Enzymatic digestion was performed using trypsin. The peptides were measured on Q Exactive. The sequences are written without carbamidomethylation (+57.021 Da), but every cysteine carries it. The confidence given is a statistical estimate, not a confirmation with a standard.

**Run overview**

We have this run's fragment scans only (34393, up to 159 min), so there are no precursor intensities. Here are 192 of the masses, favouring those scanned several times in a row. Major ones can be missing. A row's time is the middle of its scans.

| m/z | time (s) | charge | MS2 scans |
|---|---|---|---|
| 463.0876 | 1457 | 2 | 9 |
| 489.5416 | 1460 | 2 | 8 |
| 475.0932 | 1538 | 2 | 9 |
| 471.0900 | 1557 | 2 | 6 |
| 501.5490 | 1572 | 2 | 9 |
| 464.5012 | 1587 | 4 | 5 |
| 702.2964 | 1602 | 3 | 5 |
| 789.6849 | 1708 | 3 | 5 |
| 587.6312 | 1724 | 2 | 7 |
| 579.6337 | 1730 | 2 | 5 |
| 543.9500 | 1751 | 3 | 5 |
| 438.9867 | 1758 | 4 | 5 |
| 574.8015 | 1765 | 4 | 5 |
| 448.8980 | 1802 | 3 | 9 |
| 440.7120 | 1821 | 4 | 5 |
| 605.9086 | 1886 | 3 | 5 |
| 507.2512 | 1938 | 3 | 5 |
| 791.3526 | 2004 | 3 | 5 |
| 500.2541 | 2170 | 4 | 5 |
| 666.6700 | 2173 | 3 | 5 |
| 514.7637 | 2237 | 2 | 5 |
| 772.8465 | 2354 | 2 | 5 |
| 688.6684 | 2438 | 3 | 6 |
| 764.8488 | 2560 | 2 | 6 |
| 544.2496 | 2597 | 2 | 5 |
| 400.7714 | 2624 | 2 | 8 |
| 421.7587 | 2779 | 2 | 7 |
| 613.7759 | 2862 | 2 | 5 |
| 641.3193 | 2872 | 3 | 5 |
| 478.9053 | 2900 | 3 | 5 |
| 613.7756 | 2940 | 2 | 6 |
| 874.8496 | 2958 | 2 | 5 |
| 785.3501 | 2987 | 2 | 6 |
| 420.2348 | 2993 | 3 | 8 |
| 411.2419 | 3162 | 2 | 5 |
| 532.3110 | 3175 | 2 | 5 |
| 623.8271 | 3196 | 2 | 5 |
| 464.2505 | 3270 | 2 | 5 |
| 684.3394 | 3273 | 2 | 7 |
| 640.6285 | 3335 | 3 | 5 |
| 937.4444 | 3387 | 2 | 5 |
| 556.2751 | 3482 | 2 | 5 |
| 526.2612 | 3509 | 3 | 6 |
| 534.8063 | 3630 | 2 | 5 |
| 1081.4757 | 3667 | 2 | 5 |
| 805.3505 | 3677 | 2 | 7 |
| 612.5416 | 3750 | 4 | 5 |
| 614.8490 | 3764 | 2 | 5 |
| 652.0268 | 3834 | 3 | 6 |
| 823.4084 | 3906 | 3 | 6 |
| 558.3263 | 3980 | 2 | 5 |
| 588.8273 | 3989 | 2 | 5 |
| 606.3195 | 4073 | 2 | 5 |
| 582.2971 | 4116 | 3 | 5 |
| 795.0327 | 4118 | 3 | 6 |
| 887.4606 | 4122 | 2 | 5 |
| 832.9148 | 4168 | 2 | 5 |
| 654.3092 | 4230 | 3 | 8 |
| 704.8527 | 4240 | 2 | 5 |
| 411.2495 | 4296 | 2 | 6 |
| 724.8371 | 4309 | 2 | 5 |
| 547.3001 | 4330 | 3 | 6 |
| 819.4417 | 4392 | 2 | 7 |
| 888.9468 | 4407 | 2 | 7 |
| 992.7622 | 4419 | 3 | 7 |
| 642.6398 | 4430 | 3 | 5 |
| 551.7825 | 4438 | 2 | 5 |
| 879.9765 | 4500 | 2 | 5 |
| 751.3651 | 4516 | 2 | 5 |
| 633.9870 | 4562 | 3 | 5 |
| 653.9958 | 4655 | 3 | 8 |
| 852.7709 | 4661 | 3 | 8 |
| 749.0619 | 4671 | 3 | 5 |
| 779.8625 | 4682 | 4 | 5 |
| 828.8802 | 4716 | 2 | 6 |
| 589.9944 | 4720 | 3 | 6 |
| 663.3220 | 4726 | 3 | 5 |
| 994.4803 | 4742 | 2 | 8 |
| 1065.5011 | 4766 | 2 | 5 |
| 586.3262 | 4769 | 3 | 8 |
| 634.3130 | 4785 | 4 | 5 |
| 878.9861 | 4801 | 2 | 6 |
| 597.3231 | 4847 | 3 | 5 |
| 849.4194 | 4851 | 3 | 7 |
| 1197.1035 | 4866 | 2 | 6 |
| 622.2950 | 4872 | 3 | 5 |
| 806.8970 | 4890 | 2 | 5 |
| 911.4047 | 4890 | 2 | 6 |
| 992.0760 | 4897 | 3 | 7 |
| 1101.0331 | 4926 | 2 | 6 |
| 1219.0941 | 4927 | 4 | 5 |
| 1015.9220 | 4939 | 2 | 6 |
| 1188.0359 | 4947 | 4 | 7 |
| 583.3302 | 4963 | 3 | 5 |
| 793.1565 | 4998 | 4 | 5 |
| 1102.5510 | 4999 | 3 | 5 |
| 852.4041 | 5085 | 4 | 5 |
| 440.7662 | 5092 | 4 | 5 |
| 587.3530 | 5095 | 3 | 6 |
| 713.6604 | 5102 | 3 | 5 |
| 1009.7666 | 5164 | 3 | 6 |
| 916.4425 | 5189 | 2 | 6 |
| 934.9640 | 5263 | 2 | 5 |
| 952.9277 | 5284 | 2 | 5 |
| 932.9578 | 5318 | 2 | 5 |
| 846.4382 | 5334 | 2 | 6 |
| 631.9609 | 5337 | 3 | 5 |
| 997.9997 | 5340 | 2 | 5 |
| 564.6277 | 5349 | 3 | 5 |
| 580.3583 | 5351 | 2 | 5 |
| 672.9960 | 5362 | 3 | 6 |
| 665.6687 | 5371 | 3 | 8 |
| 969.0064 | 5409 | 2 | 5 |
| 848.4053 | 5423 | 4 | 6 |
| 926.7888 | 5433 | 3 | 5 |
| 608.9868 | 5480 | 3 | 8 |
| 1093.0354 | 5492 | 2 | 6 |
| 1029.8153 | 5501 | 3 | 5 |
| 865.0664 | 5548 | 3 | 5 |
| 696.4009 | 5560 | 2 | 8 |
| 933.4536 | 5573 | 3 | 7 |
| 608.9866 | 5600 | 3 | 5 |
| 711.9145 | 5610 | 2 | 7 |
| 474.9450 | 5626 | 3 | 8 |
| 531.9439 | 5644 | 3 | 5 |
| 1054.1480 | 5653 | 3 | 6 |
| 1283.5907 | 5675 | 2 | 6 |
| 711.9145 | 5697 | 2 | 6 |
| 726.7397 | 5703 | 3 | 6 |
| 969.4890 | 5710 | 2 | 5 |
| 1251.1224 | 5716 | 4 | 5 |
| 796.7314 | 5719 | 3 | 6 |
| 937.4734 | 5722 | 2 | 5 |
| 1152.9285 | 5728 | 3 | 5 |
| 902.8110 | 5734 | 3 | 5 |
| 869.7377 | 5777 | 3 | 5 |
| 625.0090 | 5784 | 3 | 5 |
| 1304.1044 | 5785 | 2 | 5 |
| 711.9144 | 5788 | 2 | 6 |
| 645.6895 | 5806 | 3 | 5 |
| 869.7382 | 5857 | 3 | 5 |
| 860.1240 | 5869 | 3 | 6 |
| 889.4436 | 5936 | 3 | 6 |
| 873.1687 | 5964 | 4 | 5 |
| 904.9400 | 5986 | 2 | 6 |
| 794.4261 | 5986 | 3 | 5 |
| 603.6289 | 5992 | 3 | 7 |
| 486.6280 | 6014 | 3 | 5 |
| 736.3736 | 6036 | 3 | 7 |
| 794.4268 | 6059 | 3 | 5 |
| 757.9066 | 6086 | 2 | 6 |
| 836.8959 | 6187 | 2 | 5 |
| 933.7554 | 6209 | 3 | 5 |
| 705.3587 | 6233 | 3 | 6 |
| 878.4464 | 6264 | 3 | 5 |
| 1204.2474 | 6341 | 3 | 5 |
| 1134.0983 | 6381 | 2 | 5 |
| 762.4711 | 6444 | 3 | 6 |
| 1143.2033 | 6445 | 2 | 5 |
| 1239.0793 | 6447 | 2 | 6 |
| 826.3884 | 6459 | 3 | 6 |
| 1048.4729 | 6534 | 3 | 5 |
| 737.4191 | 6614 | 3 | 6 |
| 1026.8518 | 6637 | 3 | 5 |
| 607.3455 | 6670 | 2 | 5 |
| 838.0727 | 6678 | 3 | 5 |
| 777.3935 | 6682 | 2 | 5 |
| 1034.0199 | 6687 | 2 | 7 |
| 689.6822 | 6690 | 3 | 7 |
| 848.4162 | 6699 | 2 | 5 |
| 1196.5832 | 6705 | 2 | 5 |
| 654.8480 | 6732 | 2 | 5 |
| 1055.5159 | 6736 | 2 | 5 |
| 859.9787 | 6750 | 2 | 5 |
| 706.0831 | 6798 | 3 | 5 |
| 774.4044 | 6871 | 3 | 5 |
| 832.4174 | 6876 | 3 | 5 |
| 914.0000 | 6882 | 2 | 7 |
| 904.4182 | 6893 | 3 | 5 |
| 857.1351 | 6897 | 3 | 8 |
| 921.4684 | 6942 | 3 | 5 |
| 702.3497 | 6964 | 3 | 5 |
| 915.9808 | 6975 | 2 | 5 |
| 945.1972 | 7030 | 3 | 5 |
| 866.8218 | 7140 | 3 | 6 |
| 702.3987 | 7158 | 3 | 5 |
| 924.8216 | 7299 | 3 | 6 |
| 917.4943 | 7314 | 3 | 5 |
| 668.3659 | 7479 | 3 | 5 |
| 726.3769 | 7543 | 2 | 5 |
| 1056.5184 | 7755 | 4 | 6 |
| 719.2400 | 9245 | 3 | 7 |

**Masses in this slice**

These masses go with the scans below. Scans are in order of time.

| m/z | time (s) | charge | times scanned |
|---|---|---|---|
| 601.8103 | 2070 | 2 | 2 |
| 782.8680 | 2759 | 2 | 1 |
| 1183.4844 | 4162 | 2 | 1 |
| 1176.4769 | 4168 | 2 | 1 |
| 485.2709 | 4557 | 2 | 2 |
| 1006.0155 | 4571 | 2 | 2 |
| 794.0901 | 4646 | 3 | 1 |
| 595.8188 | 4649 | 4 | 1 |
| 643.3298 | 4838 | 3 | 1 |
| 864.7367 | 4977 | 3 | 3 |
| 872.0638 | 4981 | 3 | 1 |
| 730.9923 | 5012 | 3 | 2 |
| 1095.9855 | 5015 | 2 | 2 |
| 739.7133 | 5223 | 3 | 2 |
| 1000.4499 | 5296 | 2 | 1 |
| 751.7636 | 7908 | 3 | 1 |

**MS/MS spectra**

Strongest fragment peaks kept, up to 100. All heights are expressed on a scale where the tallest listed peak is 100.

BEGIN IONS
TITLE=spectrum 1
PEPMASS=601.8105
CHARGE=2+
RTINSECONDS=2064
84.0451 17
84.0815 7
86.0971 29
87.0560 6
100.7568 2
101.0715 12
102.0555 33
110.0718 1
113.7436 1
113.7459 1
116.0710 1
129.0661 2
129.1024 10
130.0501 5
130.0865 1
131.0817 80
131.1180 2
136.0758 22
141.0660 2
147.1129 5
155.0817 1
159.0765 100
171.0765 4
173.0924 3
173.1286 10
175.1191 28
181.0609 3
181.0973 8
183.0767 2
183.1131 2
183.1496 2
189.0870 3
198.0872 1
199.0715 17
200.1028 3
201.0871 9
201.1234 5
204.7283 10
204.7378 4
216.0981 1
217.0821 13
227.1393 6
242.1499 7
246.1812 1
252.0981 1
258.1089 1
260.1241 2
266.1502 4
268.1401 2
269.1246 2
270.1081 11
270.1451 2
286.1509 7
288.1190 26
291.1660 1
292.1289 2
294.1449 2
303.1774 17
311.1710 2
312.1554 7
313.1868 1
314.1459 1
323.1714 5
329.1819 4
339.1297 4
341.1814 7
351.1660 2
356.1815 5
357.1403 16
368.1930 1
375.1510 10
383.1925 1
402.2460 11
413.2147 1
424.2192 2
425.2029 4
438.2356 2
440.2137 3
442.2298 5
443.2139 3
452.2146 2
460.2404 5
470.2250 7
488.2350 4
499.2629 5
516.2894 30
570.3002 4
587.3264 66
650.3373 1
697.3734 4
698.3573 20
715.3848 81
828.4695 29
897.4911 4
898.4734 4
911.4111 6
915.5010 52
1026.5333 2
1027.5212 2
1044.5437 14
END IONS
Suggested sequence: SAESLQANVQR (very high, 99%)
Annotation: 84.0451 Imm-E-H2O | 86.0971 Imm-L/I | 87.0560 Imm-N | 101.0715 Imm-Q | 102.0555 Imm-E | 131.0817 a2 | 141.0660 b2-H2O | 159.0765 b2 | 173.0924 internal-AE-CO | 173.1286 internal-SL-CO | 175.1191 y1 | 183.0767 internal-AE-H2O | 183.1131 internal-SL-H2O | 189.0870 internal-ES-CO | 199.0715 internal-ES-H2O | 200.1028 internal-QA | 201.0871 internal-AE | 201.1234 internal-SL | 217.0821 internal-ES | 242.1499 internal-LQ | 260.1241 a3 | 270.1081 b3-H2O | 286.1509 y2-NH3 | 288.1190 b3 | 303.1774 y2 | 311.1710 internal-SLQ-H2O | 313.1868 internal-LQA | 314.1459 internal-QAN | 329.1819 internal-SLQ | 357.1403 b4-H2O | 375.1510 b4 | 402.2460 y3 | 413.2147 internal-QANV | 460.2404 a5 | 470.2250 b5-H2O | 488.2350 b5 | 499.2629 y4-NH3 | 516.2894 y4 | 570.3002 y5-NH3 | 587.3264 y5 | 698.3573 y6-NH3 | 715.3848 y6 | 828.4695 y7 | 897.4911 y8-H2O | 898.4734 y8-NH3 | 915.5010 y8 | 1026.5333 y9-H2O | 1027.5212 y9-NH3 | 1044.5437 y9

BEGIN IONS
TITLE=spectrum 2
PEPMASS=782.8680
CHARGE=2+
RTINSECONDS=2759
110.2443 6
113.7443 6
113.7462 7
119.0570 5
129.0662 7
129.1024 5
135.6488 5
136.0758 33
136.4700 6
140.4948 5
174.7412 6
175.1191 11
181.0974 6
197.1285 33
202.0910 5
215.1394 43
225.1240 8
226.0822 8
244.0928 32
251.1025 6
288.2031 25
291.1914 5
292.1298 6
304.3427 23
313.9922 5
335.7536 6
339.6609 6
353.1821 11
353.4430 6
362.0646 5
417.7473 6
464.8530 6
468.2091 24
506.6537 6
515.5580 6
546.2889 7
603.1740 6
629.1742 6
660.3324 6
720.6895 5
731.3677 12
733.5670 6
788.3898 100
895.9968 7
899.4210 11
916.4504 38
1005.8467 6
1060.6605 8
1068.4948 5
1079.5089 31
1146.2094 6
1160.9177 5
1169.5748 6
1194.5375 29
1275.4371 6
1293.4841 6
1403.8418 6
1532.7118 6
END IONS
Suggested sequence: ELQDYQGANEEIR (very high, 99%)
Annotation: 129.0662 internal-GA | 136.0758 Imm-Y | 175.1191 y1 | 215.1394 a2 | 225.1240 b2-H2O | 244.0928 internal-QD | 288.2031 y2 | 292.1298 internal-YQ | 353.1821 b3-H2O | 468.2091 b4-H2O | 546.2889 y4 | 660.3324 y5 | 731.3677 y6 | 788.3898 y7 | 899.4210 y8-NH3 | 916.4504 y8 | 1079.5089 y9 | 1194.5375 y10

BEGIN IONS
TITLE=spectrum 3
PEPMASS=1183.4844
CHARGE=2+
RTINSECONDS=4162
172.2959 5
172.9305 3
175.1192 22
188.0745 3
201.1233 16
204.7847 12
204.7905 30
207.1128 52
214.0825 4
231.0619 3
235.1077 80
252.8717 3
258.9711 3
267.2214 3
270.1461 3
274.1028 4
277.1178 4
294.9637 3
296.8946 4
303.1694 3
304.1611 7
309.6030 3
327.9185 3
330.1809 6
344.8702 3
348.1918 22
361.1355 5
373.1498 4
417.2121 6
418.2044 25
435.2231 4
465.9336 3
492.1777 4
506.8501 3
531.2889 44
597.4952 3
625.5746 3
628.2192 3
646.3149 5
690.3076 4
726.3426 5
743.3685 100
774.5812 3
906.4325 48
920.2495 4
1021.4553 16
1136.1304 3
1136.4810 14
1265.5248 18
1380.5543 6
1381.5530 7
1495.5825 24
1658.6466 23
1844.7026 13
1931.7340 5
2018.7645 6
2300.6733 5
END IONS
Suggested sequence: unassigned

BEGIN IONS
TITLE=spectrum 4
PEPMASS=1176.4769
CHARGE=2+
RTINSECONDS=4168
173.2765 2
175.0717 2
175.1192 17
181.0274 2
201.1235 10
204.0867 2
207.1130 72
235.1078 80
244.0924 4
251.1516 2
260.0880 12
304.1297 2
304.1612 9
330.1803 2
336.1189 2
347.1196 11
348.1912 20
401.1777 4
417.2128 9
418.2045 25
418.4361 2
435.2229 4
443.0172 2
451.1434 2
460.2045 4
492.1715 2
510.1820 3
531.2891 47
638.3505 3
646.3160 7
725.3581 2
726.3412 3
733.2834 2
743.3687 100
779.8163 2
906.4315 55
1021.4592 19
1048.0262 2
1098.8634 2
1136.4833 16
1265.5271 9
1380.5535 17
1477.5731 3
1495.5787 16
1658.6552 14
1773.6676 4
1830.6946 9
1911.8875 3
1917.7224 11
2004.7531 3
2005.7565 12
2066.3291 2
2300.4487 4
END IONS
Suggested sequence: SFISSGDYDDEDDYPDLNER (very high, 99%)
Annotation: 175.0717 internal-SS | 175.1192 y1 | 201.1235 internal-IS | 207.1130 a2 | 235.1078 b2 | 244.0924 internal-NE | 260.0880 internal-SGD | 304.1612 y2 | 330.1803 b3-H2O | 336.1189 internal-GDY | 347.1196 internal-SSGD | 348.1912 b3 | 401.1777 y3-NH3 | 417.2128 b4-H2O | 418.2045 y3 | 435.2229 b4 | 451.1434 internal-GDYD | 531.2891 y4 | 646.3160 y5 | 725.3581 y6-H2O | 726.3412 y6-NH3 | 743.3687 y6 | 906.4315 y7 | 1021.4592 y8 | 1136.4833 y9 | 1265.5271 y10 | 1380.5535 y11 | 1477.5731 y12-H2O | 1495.5787 y12 | 1658.6552 y13 | 1773.6676 y14 | 1830.6946 y15 | 1917.7224 y16 | 2004.7531 y17

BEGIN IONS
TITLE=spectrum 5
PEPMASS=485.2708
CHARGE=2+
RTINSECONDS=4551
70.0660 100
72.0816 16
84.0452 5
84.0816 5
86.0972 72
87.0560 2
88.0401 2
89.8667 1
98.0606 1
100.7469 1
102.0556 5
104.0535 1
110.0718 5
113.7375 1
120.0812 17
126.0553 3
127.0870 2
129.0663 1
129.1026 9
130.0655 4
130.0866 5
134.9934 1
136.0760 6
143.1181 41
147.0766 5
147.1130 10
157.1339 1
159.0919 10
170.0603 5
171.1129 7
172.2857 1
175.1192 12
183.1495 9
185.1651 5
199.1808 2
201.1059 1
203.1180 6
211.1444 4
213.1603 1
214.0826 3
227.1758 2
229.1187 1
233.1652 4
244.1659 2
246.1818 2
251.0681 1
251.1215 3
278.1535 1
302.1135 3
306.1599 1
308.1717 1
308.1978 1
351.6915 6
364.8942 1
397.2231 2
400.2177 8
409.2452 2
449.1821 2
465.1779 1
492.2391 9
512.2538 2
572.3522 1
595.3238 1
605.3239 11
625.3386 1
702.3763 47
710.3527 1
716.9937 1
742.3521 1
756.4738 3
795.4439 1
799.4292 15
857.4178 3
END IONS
Suggested sequence: GLPPLWMR (very high, 99%)
Annotation: 70.0660 Imm-P | 86.0972 Imm-L/I | 104.0535 Imm-M | 143.1181 a2 | 159.0919 Imm-W | 171.1129 b2 | 175.1192 y1 | 183.1495 internal-LP-CO | 211.1444 internal-LP | 306.1599 y2 | 308.1978 internal-LPP | 351.6915 y5 2+ | 397.2231 internal-PLW | 400.2177 y6 2+ | 492.2391 y3 | 605.3239 y4 | 702.3763 y5 | 799.4292 y6

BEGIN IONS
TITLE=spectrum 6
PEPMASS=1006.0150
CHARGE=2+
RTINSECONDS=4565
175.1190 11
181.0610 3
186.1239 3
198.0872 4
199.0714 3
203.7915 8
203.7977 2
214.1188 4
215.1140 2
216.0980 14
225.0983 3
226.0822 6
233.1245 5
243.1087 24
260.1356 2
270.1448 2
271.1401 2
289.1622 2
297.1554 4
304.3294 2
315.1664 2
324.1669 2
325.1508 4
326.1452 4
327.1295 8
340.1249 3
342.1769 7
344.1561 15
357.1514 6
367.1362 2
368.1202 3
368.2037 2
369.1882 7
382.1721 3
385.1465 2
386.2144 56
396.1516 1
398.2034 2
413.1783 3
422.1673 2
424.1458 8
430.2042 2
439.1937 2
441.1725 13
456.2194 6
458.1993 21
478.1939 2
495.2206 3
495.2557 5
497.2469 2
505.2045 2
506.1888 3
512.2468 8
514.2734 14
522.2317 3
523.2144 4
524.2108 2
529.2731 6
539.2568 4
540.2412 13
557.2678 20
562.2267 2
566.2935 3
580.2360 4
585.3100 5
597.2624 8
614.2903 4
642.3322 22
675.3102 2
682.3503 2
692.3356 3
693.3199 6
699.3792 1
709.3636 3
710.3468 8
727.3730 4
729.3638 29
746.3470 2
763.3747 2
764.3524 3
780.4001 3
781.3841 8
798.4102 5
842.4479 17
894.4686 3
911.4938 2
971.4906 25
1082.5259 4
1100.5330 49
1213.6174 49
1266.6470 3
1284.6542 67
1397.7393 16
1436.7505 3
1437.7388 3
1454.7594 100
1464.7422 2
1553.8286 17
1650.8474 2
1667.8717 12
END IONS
Suggested sequence: TNQNVGLAIEELSGAQPNR (high, 95%)
Annotation: 175.1190 y1 | 186.1239 internal-NV-CO | 198.0872 b2-H2O | 199.0714 b2-NH3 | 214.1188 internal-NV | 215.1140 internal-NQ-CO | 216.0980 b2 | 243.1087 internal-NQ | 271.1401 internal-NVG | 289.1622 y2 | 297.1554 internal-AQP | 326.1452 b3-H2O | 327.1295 b3-NH3 | 342.1769 internal-QNV | 344.1561 b3 | 357.1514 internal-NQN | 368.2037 y3-H2O | 369.1882 y3-NH3 | 386.2144 y3 | 430.2042 a4 | 441.1725 b4-NH3 | 456.2194 internal-NQNV | 458.1993 b4 | 497.2469 y4-NH3 | 514.2734 y4 | 529.2731 a5 | 539.2568 b5-H2O | 540.2412 b5-NH3 | 557.2678 b5 | 585.3100 y5 | 597.2624 b6-NH3 | 614.2903 b6 | 642.3322 y6 | 699.3792 y13 2+ | 709.3636 b7-H2O | 710.3468 b7-NH3 | 727.3730 b7 | 729.3638 y7 | 780.4001 b8-H2O | 781.3841 b8-NH3 | 798.4102 b8 | 842.4479 y8 | 894.4686 b9-NH3 | 911.4938 b9 | 971.4906 y9 | 1082.5259 y10-H2O | 1100.5330 y10 | 1213.6174 y11 | 1266.6470 y12-H2O | 1284.6542 y12 | 1397.7393 y13 | 1436.7505 y14-H2O | 1437.7388 y14-NH3 | 1454.7594 y14 | 1553.8286 y15 | 1650.8474 y16-NH3 | 1667.8717 y16

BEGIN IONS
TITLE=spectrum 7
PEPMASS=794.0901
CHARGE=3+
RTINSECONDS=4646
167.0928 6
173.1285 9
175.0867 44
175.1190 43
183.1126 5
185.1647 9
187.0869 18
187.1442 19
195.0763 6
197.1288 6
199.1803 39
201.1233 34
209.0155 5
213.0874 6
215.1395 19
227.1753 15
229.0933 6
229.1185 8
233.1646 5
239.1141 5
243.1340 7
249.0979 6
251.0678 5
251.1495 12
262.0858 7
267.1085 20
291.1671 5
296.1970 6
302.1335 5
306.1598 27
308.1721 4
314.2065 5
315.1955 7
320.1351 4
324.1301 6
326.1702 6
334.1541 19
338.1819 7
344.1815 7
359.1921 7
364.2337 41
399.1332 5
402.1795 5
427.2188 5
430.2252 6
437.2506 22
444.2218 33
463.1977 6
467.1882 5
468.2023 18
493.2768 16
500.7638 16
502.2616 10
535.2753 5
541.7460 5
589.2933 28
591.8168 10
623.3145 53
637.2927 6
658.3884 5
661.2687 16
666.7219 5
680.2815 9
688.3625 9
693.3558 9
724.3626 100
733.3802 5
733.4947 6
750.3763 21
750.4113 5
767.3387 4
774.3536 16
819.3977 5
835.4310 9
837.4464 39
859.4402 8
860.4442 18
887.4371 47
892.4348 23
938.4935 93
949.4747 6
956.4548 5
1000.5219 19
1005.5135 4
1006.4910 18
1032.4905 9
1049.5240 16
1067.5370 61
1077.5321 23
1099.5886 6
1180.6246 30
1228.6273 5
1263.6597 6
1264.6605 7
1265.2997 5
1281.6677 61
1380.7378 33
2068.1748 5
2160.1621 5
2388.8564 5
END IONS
Suggested sequence: ILHEAEGHIVTLETLTGEVYR (very high, 99%)
Annotation: 173.1285 internal-VT-CO | 175.1190 y1 | 183.1126 internal-VT-H2O | 187.1442 internal-TL-CO | 197.1288 internal-TL-H2O | 199.1803 a2 | 201.1233 internal-VT | 215.1395 internal-TL | 227.1753 b2 | 229.1185 internal-EV | 239.1141 internal-HE-CO | 243.1340 internal-LE | 249.0979 internal-HE-H2O | 251.1495 internal-LH | 267.1085 internal-HE | 296.1970 internal-IVT-H2O | 308.1721 internal-GHI | 314.2065 internal-IVT | 324.1301 internal-EGH | 326.1702 internal-TLE-H2O | 338.1819 y2 | 344.1815 internal-TLE | 364.2337 b3 | 437.2506 y3 | 444.2218 b8 2+ | 467.1882 internal-HEAE | 493.2768 b4 | 500.7638 b9 2+ | 591.8168 b11-H2O 2+ | 623.3145 y5 | 693.3558 b6 | 724.3626 y6 | 750.3763 b7 | 837.4464 y7 | 859.4402 a8 | 887.4371 b8 | 938.4935 y8 | 1000.5219 b9 | 1049.5240 y9-H2O | 1067.5370 y9 | 1099.5886 b10 | 1180.6246 y10 | 1263.6597 y11-H2O | 1264.6605 y11-H2O isotope | 1281.6677 y11 | 1380.7378 y12

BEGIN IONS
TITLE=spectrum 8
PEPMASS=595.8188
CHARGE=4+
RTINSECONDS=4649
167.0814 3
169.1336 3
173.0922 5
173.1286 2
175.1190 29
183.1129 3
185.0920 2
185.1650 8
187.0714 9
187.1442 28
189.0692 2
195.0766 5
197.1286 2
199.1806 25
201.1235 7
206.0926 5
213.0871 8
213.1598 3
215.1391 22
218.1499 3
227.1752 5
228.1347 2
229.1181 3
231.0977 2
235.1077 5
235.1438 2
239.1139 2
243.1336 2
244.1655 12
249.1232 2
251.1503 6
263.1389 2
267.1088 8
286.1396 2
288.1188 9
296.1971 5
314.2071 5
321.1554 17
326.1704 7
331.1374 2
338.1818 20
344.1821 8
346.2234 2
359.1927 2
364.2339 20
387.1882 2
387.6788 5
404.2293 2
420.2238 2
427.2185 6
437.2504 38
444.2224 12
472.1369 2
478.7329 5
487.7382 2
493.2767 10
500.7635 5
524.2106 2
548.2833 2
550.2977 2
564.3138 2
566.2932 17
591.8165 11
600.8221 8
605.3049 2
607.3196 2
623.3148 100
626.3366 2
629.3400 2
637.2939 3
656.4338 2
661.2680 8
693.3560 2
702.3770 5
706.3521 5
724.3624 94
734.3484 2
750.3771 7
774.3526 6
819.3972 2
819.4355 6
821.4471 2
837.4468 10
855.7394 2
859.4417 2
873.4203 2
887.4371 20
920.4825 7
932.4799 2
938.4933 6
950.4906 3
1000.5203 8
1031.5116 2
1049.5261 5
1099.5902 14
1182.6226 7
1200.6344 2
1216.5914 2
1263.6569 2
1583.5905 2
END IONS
The same neutral mass as scan 7, in a different charge state and at about the same time. Shared peaks include that scan's b10, y1, y2, y3, y5, y6, y7 and y8.
Suggested sequence: ILHEAEGHIVTLETLTGEVYR (very high, 99%)
Annotation: 173.1286 internal-VT-CO | 175.1190 y1 | 183.1129 internal-VT-H2O | 185.1650 internal-IV-CO | 187.0714 internal-EG | 187.1442 internal-TL-CO | 197.1286 internal-TL-H2O | 199.1806 a2 | 201.1235 internal-VT | 213.0871 internal-ET-H2O | 213.1598 internal-IV | 215.1391 internal-TL | 227.1752 b2 | 229.1181 internal-EV | 231.0977 internal-ET | 235.1438 internal-VY-CO | 239.1139 internal-HE-CO | 243.1336 internal-LE | 251.1503 internal-LH | 263.1389 internal-VY | 267.1088 internal-HE | 286.1396 internal-GEV | 288.1188 internal-TGE | 296.1971 internal-IVT-H2O | 314.2071 internal-IVT | 321.1554 y2-NH3 | 326.1704 internal-TLE-H2O | 338.1818 y2 | 344.1821 internal-TLE | 346.2234 b3-H2O | 364.2339 b3 | 387.1882 internal-TGEV | 420.2238 y3-NH3 | 437.2504 y3 | 444.2224 b8 2+ | 493.2767 b4 | 500.7635 b9 2+ | 548.2833 y4-H2O | 550.2977 b10 2+ | 564.3138 b5 | 566.2932 y4 | 591.8165 b11-H2O 2+ | 600.8221 b11 2+ | 605.3049 y5-H2O | 623.3148 y5 | 693.3560 b6 | 706.3521 y6-H2O | 724.3624 y6 | 750.3771 b7 | 819.4355 y7-H2O | 837.4468 y7 | 859.4417 a8 | 887.4371 b8 | 920.4825 y8-H2O | 938.4933 y8 | 1000.5203 b9 | 1049.5261 y9-H2O | 1099.5902 b10 | 1182.6226 b11-H2O | 1200.6344 b11 | 1263.6569 y11-H2O

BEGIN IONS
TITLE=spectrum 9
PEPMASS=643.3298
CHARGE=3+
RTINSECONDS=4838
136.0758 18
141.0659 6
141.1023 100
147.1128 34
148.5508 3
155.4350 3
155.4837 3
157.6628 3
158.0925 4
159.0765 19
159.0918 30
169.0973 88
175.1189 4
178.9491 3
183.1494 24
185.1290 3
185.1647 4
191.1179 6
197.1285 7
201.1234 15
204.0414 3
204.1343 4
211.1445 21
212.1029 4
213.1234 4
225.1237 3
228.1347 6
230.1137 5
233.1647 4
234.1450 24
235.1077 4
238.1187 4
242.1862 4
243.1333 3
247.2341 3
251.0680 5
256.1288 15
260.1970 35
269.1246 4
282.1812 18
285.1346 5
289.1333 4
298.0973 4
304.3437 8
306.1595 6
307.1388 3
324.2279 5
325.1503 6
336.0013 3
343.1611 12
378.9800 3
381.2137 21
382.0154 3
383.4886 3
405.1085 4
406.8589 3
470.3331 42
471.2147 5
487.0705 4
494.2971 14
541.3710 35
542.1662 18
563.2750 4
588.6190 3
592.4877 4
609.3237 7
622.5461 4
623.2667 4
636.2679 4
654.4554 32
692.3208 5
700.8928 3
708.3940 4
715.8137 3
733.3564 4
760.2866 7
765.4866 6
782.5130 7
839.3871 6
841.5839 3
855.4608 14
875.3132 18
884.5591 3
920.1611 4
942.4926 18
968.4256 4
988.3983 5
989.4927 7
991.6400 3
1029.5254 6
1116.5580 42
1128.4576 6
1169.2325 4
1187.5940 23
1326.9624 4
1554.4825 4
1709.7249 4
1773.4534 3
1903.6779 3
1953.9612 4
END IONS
Suggested sequence: WFHCEDLGTQLAPIIK (very high, 99%)
Annotation: 147.1128 y1 | 159.0918 Imm-W | 242.1862 y2-H2O | 260.1970 y2 | 282.1812 internal-LAP | 306.1595 a2 | 324.2279 internal-PII | 405.1085 internal-CED | 470.3331 y4 | 471.2147 b3 | 541.3710 y5 | 542.1662 internal-HCED | 654.4554 y6 | 760.2866 b5 | 765.4866 y7-NH3 | 782.5130 y7 | 875.3132 b6 | 988.3983 b7 | 1128.4576 b9-H2O

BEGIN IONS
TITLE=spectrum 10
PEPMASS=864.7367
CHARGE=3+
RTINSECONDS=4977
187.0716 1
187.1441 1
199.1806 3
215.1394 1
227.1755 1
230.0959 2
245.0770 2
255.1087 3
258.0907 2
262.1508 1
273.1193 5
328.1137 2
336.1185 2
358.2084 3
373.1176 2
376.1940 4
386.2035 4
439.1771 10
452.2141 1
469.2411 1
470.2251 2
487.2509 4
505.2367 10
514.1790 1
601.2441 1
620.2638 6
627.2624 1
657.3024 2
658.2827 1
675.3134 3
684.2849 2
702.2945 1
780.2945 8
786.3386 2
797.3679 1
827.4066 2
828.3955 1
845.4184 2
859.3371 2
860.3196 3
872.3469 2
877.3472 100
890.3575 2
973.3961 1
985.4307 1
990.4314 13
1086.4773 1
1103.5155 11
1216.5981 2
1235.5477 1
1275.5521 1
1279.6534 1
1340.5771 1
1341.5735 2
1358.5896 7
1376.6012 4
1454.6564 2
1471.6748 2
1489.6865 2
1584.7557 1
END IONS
Suggested sequence: GTNLTGMGLGEDETILIPCDENSR (very high, 99%)
Annotation: 187.0716 internal-GE | 187.1441 internal-LT-CO | 199.1806 internal-IL-CO | 215.1394 internal-LT | 227.1755 internal-IL | 230.0959 internal-PC-CO | 245.0770 internal-ED | 255.1087 b3-H2O | 258.0907 internal-PC | 262.1508 y2 | 273.1193 b3 | 358.2084 a4 | 373.1176 internal-PCD | 376.1940 y3 | 386.2035 b4 | 439.1771 y7 2+ | 469.2411 b5-H2O | 470.2251 b5-NH3 | 487.2509 b5 | 505.2367 y4 | 620.2638 y5 | 657.3024 b7-H2O | 658.2827 b7-NH3 | 675.3134 b7 | 780.2945 y6 | 827.4066 b9-H2O | 828.3955 b9-NH3 | 845.4184 b9 | 859.3371 y7-H2O | 860.3196 y7-NH3 | 877.3472 y7 | 973.3961 y8-NH3 | 990.4314 y8 | 1103.5155 y9 | 1216.5981 y10 | 1275.5521 b13 | 1358.5896 b14-H2O | 1376.6012 b14 | 1471.6748 b15-H2O | 1489.6865 b15 | 1584.7557 b16-H2O

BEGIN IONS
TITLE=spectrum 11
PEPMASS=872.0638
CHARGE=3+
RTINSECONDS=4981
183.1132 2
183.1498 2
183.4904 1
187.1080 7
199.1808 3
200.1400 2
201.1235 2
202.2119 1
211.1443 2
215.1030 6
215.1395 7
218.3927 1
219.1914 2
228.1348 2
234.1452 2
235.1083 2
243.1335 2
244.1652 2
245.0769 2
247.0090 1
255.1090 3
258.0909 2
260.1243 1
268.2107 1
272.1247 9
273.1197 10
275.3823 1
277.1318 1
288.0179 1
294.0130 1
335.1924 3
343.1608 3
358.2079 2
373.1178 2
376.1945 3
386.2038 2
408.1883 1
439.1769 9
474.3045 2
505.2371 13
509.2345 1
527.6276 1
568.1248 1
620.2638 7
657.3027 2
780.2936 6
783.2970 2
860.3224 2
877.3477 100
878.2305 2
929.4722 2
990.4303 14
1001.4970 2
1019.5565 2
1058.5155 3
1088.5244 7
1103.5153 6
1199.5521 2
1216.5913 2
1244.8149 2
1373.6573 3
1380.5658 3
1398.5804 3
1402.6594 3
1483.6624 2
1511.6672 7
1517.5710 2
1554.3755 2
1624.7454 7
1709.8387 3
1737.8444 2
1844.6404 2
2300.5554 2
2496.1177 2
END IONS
Suggested sequence: GTNLTGMGLGEDETILIPCDENSR and a sodium ion in place of a proton (+21.982 Da), position not fixed by the fragments (low, 40%)
Annotation: 183.1498 internal-IP-CO | 200.1400 internal-NL-CO | 211.1443 internal-IP | 215.1395 internal-LT | 228.1348 internal-NL | 245.0769 internal-DE | 255.1090 b3-H2O | 258.0909 internal-PC | 273.1197 b3 | 358.2079 a4 | 373.1178 internal-PCD | 376.1945 y3 | 386.2038 b4 | 439.1769 y7 2+ | 505.2371 y4 | 620.2638 y5 | 657.3027 b7-H2O | 780.2936 y6 | 860.3224 y7-NH3 | 877.3477 y7 | 990.4303 y8 | 1103.5153 y9 | 1216.5913 y10 | 1380.5658 b14-H2O | 1398.5804 b14 | 1483.6624 a15 | 1511.6672 b15 | 1624.7454 b16 | 1709.8387 a17 | 1737.8444 b17

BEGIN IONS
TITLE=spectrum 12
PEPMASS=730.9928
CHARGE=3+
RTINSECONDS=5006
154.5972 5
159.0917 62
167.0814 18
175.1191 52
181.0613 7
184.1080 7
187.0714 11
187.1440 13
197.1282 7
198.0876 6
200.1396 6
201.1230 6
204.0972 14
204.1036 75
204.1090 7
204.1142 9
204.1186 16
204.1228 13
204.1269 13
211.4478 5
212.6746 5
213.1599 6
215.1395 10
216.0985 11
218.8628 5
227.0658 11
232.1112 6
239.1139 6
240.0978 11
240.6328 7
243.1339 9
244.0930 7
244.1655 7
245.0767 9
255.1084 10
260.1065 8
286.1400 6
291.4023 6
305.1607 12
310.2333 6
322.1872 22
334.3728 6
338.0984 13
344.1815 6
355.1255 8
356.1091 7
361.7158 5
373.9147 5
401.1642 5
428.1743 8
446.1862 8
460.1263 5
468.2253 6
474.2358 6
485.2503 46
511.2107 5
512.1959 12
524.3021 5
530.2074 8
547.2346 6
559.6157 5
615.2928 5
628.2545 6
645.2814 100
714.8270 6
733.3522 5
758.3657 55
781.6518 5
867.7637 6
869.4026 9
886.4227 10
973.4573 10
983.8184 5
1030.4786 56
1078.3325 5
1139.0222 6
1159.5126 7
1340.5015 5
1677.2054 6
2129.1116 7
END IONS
Suggested sequence: QMWTLEQDEGSQICYFR (very high, 99%)
Annotation: 159.0917 Imm-W | 175.1191 y1 | 187.0714 internal-EG | 187.1440 internal-TL-CO | 197.1282 internal-TL-H2O | 198.0876 internal-SQ-H2O | 215.1395 internal-TL | 216.0985 internal-SQ | 227.0658 internal-DE-H2O | 232.1112 a2 | 243.1339 internal-LE | 244.0930 internal-QD | 245.0767 internal-DE | 260.1065 b2 | 305.1607 y2-NH3 | 322.1872 y2 | 344.1815 internal-TLE | 428.1743 b3-H2O | 446.1862 b3 | 468.2253 y3-NH3 | 485.2503 y3 | 530.2074 b4-NH3 | 547.2346 b4 | 628.2545 y4-NH3 | 645.2814 y4 | 758.3657 y5 | 869.4026 y6-NH3 | 886.4227 y6 | 973.4573 y7 | 1030.4786 y8 | 1159.5126 y9

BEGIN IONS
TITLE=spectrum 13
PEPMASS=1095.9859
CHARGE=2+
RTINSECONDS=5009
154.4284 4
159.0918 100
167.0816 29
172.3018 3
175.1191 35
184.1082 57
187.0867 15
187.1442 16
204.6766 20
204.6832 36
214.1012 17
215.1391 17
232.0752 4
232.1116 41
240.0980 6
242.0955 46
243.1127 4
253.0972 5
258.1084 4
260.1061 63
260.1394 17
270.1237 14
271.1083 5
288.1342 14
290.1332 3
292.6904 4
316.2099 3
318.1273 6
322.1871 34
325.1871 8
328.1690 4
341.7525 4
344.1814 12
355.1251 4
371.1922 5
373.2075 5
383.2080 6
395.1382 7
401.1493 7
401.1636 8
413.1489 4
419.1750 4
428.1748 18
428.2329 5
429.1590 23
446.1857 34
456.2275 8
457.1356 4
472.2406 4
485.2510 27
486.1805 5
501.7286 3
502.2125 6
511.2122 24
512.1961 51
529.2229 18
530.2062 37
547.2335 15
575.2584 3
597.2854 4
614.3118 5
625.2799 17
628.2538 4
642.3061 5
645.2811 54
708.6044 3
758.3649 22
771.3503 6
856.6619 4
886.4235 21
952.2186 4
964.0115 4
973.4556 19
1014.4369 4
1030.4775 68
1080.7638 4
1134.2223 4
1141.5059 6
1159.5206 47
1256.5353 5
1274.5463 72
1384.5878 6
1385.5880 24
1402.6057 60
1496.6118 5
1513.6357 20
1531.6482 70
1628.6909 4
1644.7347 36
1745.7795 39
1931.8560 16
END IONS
Same neutral mass as scan 12, at another charge and at about the same time. Recurring here: that scan's y2, y3, y4, y5, y6, y7, y8 and y9.
Suggested sequence: QMWTLEQDEGSQICYFR (very high, 99%)
Annotation: 159.0918 Imm-W | 175.1191 y1 | 187.1442 internal-TL-CO | 215.1391 internal-TL | 232.1116 a2 | 240.0980 internal-EQ-H2O | 242.0955 b2-H2O | 258.1084 internal-EQ | 260.1061 b2 | 260.1394 internal-WT-CO | 270.1237 internal-WT-H2O | 288.1342 internal-WT | 290.1332 internal-MW-CO | 318.1273 internal-MW | 322.1871 y2 | 344.1814 internal-TLE | 371.1922 internal-LEQ | 401.1636 internal-MWT-H2O | 419.1750 internal-MWT | 428.1748 b3-H2O | 429.1590 b3-NH3 | 446.1857 b3 | 472.2406 internal-TLEQ | 485.2510 y3 | 529.2229 b4-H2O | 530.2062 b4-NH3 | 547.2335 b4 | 628.2538 y4-NH3 | 642.3061 b5-H2O | 645.2811 y4 | 758.3649 y5 | 771.3503 b6-H2O | 886.4235 y6 | 973.4556 y7 | 1014.4369 b8-H2O | 1030.4775 y8 | 1141.5059 y9-H2O | 1159.5206 y9 | 1256.5353 y10-H2O | 1274.5463 y10 | 1384.5878 y11-H2O | 1385.5880 y11-NH3 | 1402.6057 y11 | 1513.6357 y12-H2O | 1531.6482 y12 | 1644.7347 y13 | 1745.7795 y14 | 1931.8560 y15

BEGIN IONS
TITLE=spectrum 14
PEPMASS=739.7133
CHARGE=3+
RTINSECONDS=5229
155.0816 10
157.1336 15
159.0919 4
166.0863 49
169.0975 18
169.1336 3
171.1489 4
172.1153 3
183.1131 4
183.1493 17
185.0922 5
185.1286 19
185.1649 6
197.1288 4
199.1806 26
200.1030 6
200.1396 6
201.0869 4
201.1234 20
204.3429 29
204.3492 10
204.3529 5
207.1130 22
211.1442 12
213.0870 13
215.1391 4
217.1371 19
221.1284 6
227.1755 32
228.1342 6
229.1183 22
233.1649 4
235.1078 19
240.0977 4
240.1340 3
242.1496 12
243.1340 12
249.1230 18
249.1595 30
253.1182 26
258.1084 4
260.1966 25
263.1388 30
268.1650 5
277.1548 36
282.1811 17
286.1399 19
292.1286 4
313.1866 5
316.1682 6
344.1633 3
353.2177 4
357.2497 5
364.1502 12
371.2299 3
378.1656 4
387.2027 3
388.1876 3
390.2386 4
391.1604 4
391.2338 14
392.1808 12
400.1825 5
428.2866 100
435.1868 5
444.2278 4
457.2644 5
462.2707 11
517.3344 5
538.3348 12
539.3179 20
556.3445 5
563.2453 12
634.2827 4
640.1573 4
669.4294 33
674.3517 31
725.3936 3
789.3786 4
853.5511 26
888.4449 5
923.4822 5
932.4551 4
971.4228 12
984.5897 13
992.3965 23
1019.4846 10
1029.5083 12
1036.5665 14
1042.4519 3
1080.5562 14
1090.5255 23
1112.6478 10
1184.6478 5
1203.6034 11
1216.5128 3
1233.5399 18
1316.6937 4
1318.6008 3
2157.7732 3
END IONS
Suggested sequence: GPISCGVDANPLLNYESGIIK (high, 90%)
Annotation: 155.0816 b2 | 260.1966 y2 | 268.1650 b3 | 517.3344 y5 | 923.4822 y8 | 971.4228 b10 | 1036.5665 y9 | 1080.5562 y20 2+

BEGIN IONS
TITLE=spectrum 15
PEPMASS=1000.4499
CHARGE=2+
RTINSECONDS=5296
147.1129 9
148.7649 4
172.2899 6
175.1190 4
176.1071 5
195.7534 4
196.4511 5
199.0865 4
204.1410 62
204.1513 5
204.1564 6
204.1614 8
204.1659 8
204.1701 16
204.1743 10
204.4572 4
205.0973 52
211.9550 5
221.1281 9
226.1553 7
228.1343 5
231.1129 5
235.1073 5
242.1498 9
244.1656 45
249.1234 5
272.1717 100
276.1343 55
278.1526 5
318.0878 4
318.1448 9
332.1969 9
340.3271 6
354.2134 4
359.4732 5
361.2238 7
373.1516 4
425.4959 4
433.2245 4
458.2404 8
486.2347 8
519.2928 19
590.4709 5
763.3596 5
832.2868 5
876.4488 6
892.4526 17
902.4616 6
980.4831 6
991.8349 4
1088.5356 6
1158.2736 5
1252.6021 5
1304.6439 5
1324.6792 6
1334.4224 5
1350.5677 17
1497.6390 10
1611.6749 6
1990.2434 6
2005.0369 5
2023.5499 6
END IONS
Suggested sequence: FGALNFDDEDLEDFQPK (very high, 99%)
Annotation: 147.1129 y1 | 205.0973 b2 | 226.1553 y2-H2O | 242.1498 internal-GAL | 244.1656 y2 | 276.1343 b3 | 354.2134 y3-H2O | 486.2347 b5-NH3 | 519.2928 y4 | 763.3596 y6 | 876.4488 y7 | 1350.5677 y11 | 1497.6390 y12 | 1611.6749 y13

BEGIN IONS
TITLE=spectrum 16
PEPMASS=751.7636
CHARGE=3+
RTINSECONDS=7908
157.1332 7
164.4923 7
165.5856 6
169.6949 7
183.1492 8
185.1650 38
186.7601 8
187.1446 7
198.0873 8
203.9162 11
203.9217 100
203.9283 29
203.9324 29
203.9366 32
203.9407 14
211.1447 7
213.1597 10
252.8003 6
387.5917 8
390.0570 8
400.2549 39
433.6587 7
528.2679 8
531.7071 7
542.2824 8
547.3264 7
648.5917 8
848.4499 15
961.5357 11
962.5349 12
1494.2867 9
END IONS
Suggested sequence: LVAEDIPLLQSLLSDVFPGVK (high, 90%)
Annotation: 185.1650 a2 | 213.1597 b2 | 400.2549 y4 | 528.2679 b5 | 547.3264 y5 | 848.4499 y8 | 961.5357 y9 | 962.5349 y9 isotope

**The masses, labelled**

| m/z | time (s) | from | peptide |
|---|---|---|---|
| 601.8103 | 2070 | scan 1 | SAESLQANVQR |
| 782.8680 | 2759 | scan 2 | ELQDYQGANEEIR |
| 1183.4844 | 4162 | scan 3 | unknown |
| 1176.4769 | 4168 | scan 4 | SFISSGDYDDEDDYPDLNER |
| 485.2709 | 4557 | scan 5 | GLPPLWMR |
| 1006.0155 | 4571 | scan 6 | TNQNVGLAIEELSGAQPNR |
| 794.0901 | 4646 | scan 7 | ILHEAEGHIVTLETLTGEVYR |
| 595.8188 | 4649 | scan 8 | ILHEAEGHIVTLETLTGEVYR |
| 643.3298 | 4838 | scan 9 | WFHCEDLGTQLAPIIK |
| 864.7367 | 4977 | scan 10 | GTNLTGMGLGEDETILIPCDENSR |
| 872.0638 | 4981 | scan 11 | GTNLTGMGLGEDETILIPCDENSR, carrying a sodium ion in place of a proton (+21.982 Da) at an undetermined site (only a guess) |
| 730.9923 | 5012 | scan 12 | QMWTLEQDEGSQICYFR |
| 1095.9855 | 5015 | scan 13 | QMWTLEQDEGSQICYFR |
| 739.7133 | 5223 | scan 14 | GPISCGVDANPLLNYESGIIK |
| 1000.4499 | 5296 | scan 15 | FGALNFDDEDLEDFQPK |
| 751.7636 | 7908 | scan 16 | LVAEDIPLLQSLLSDVFPGVK |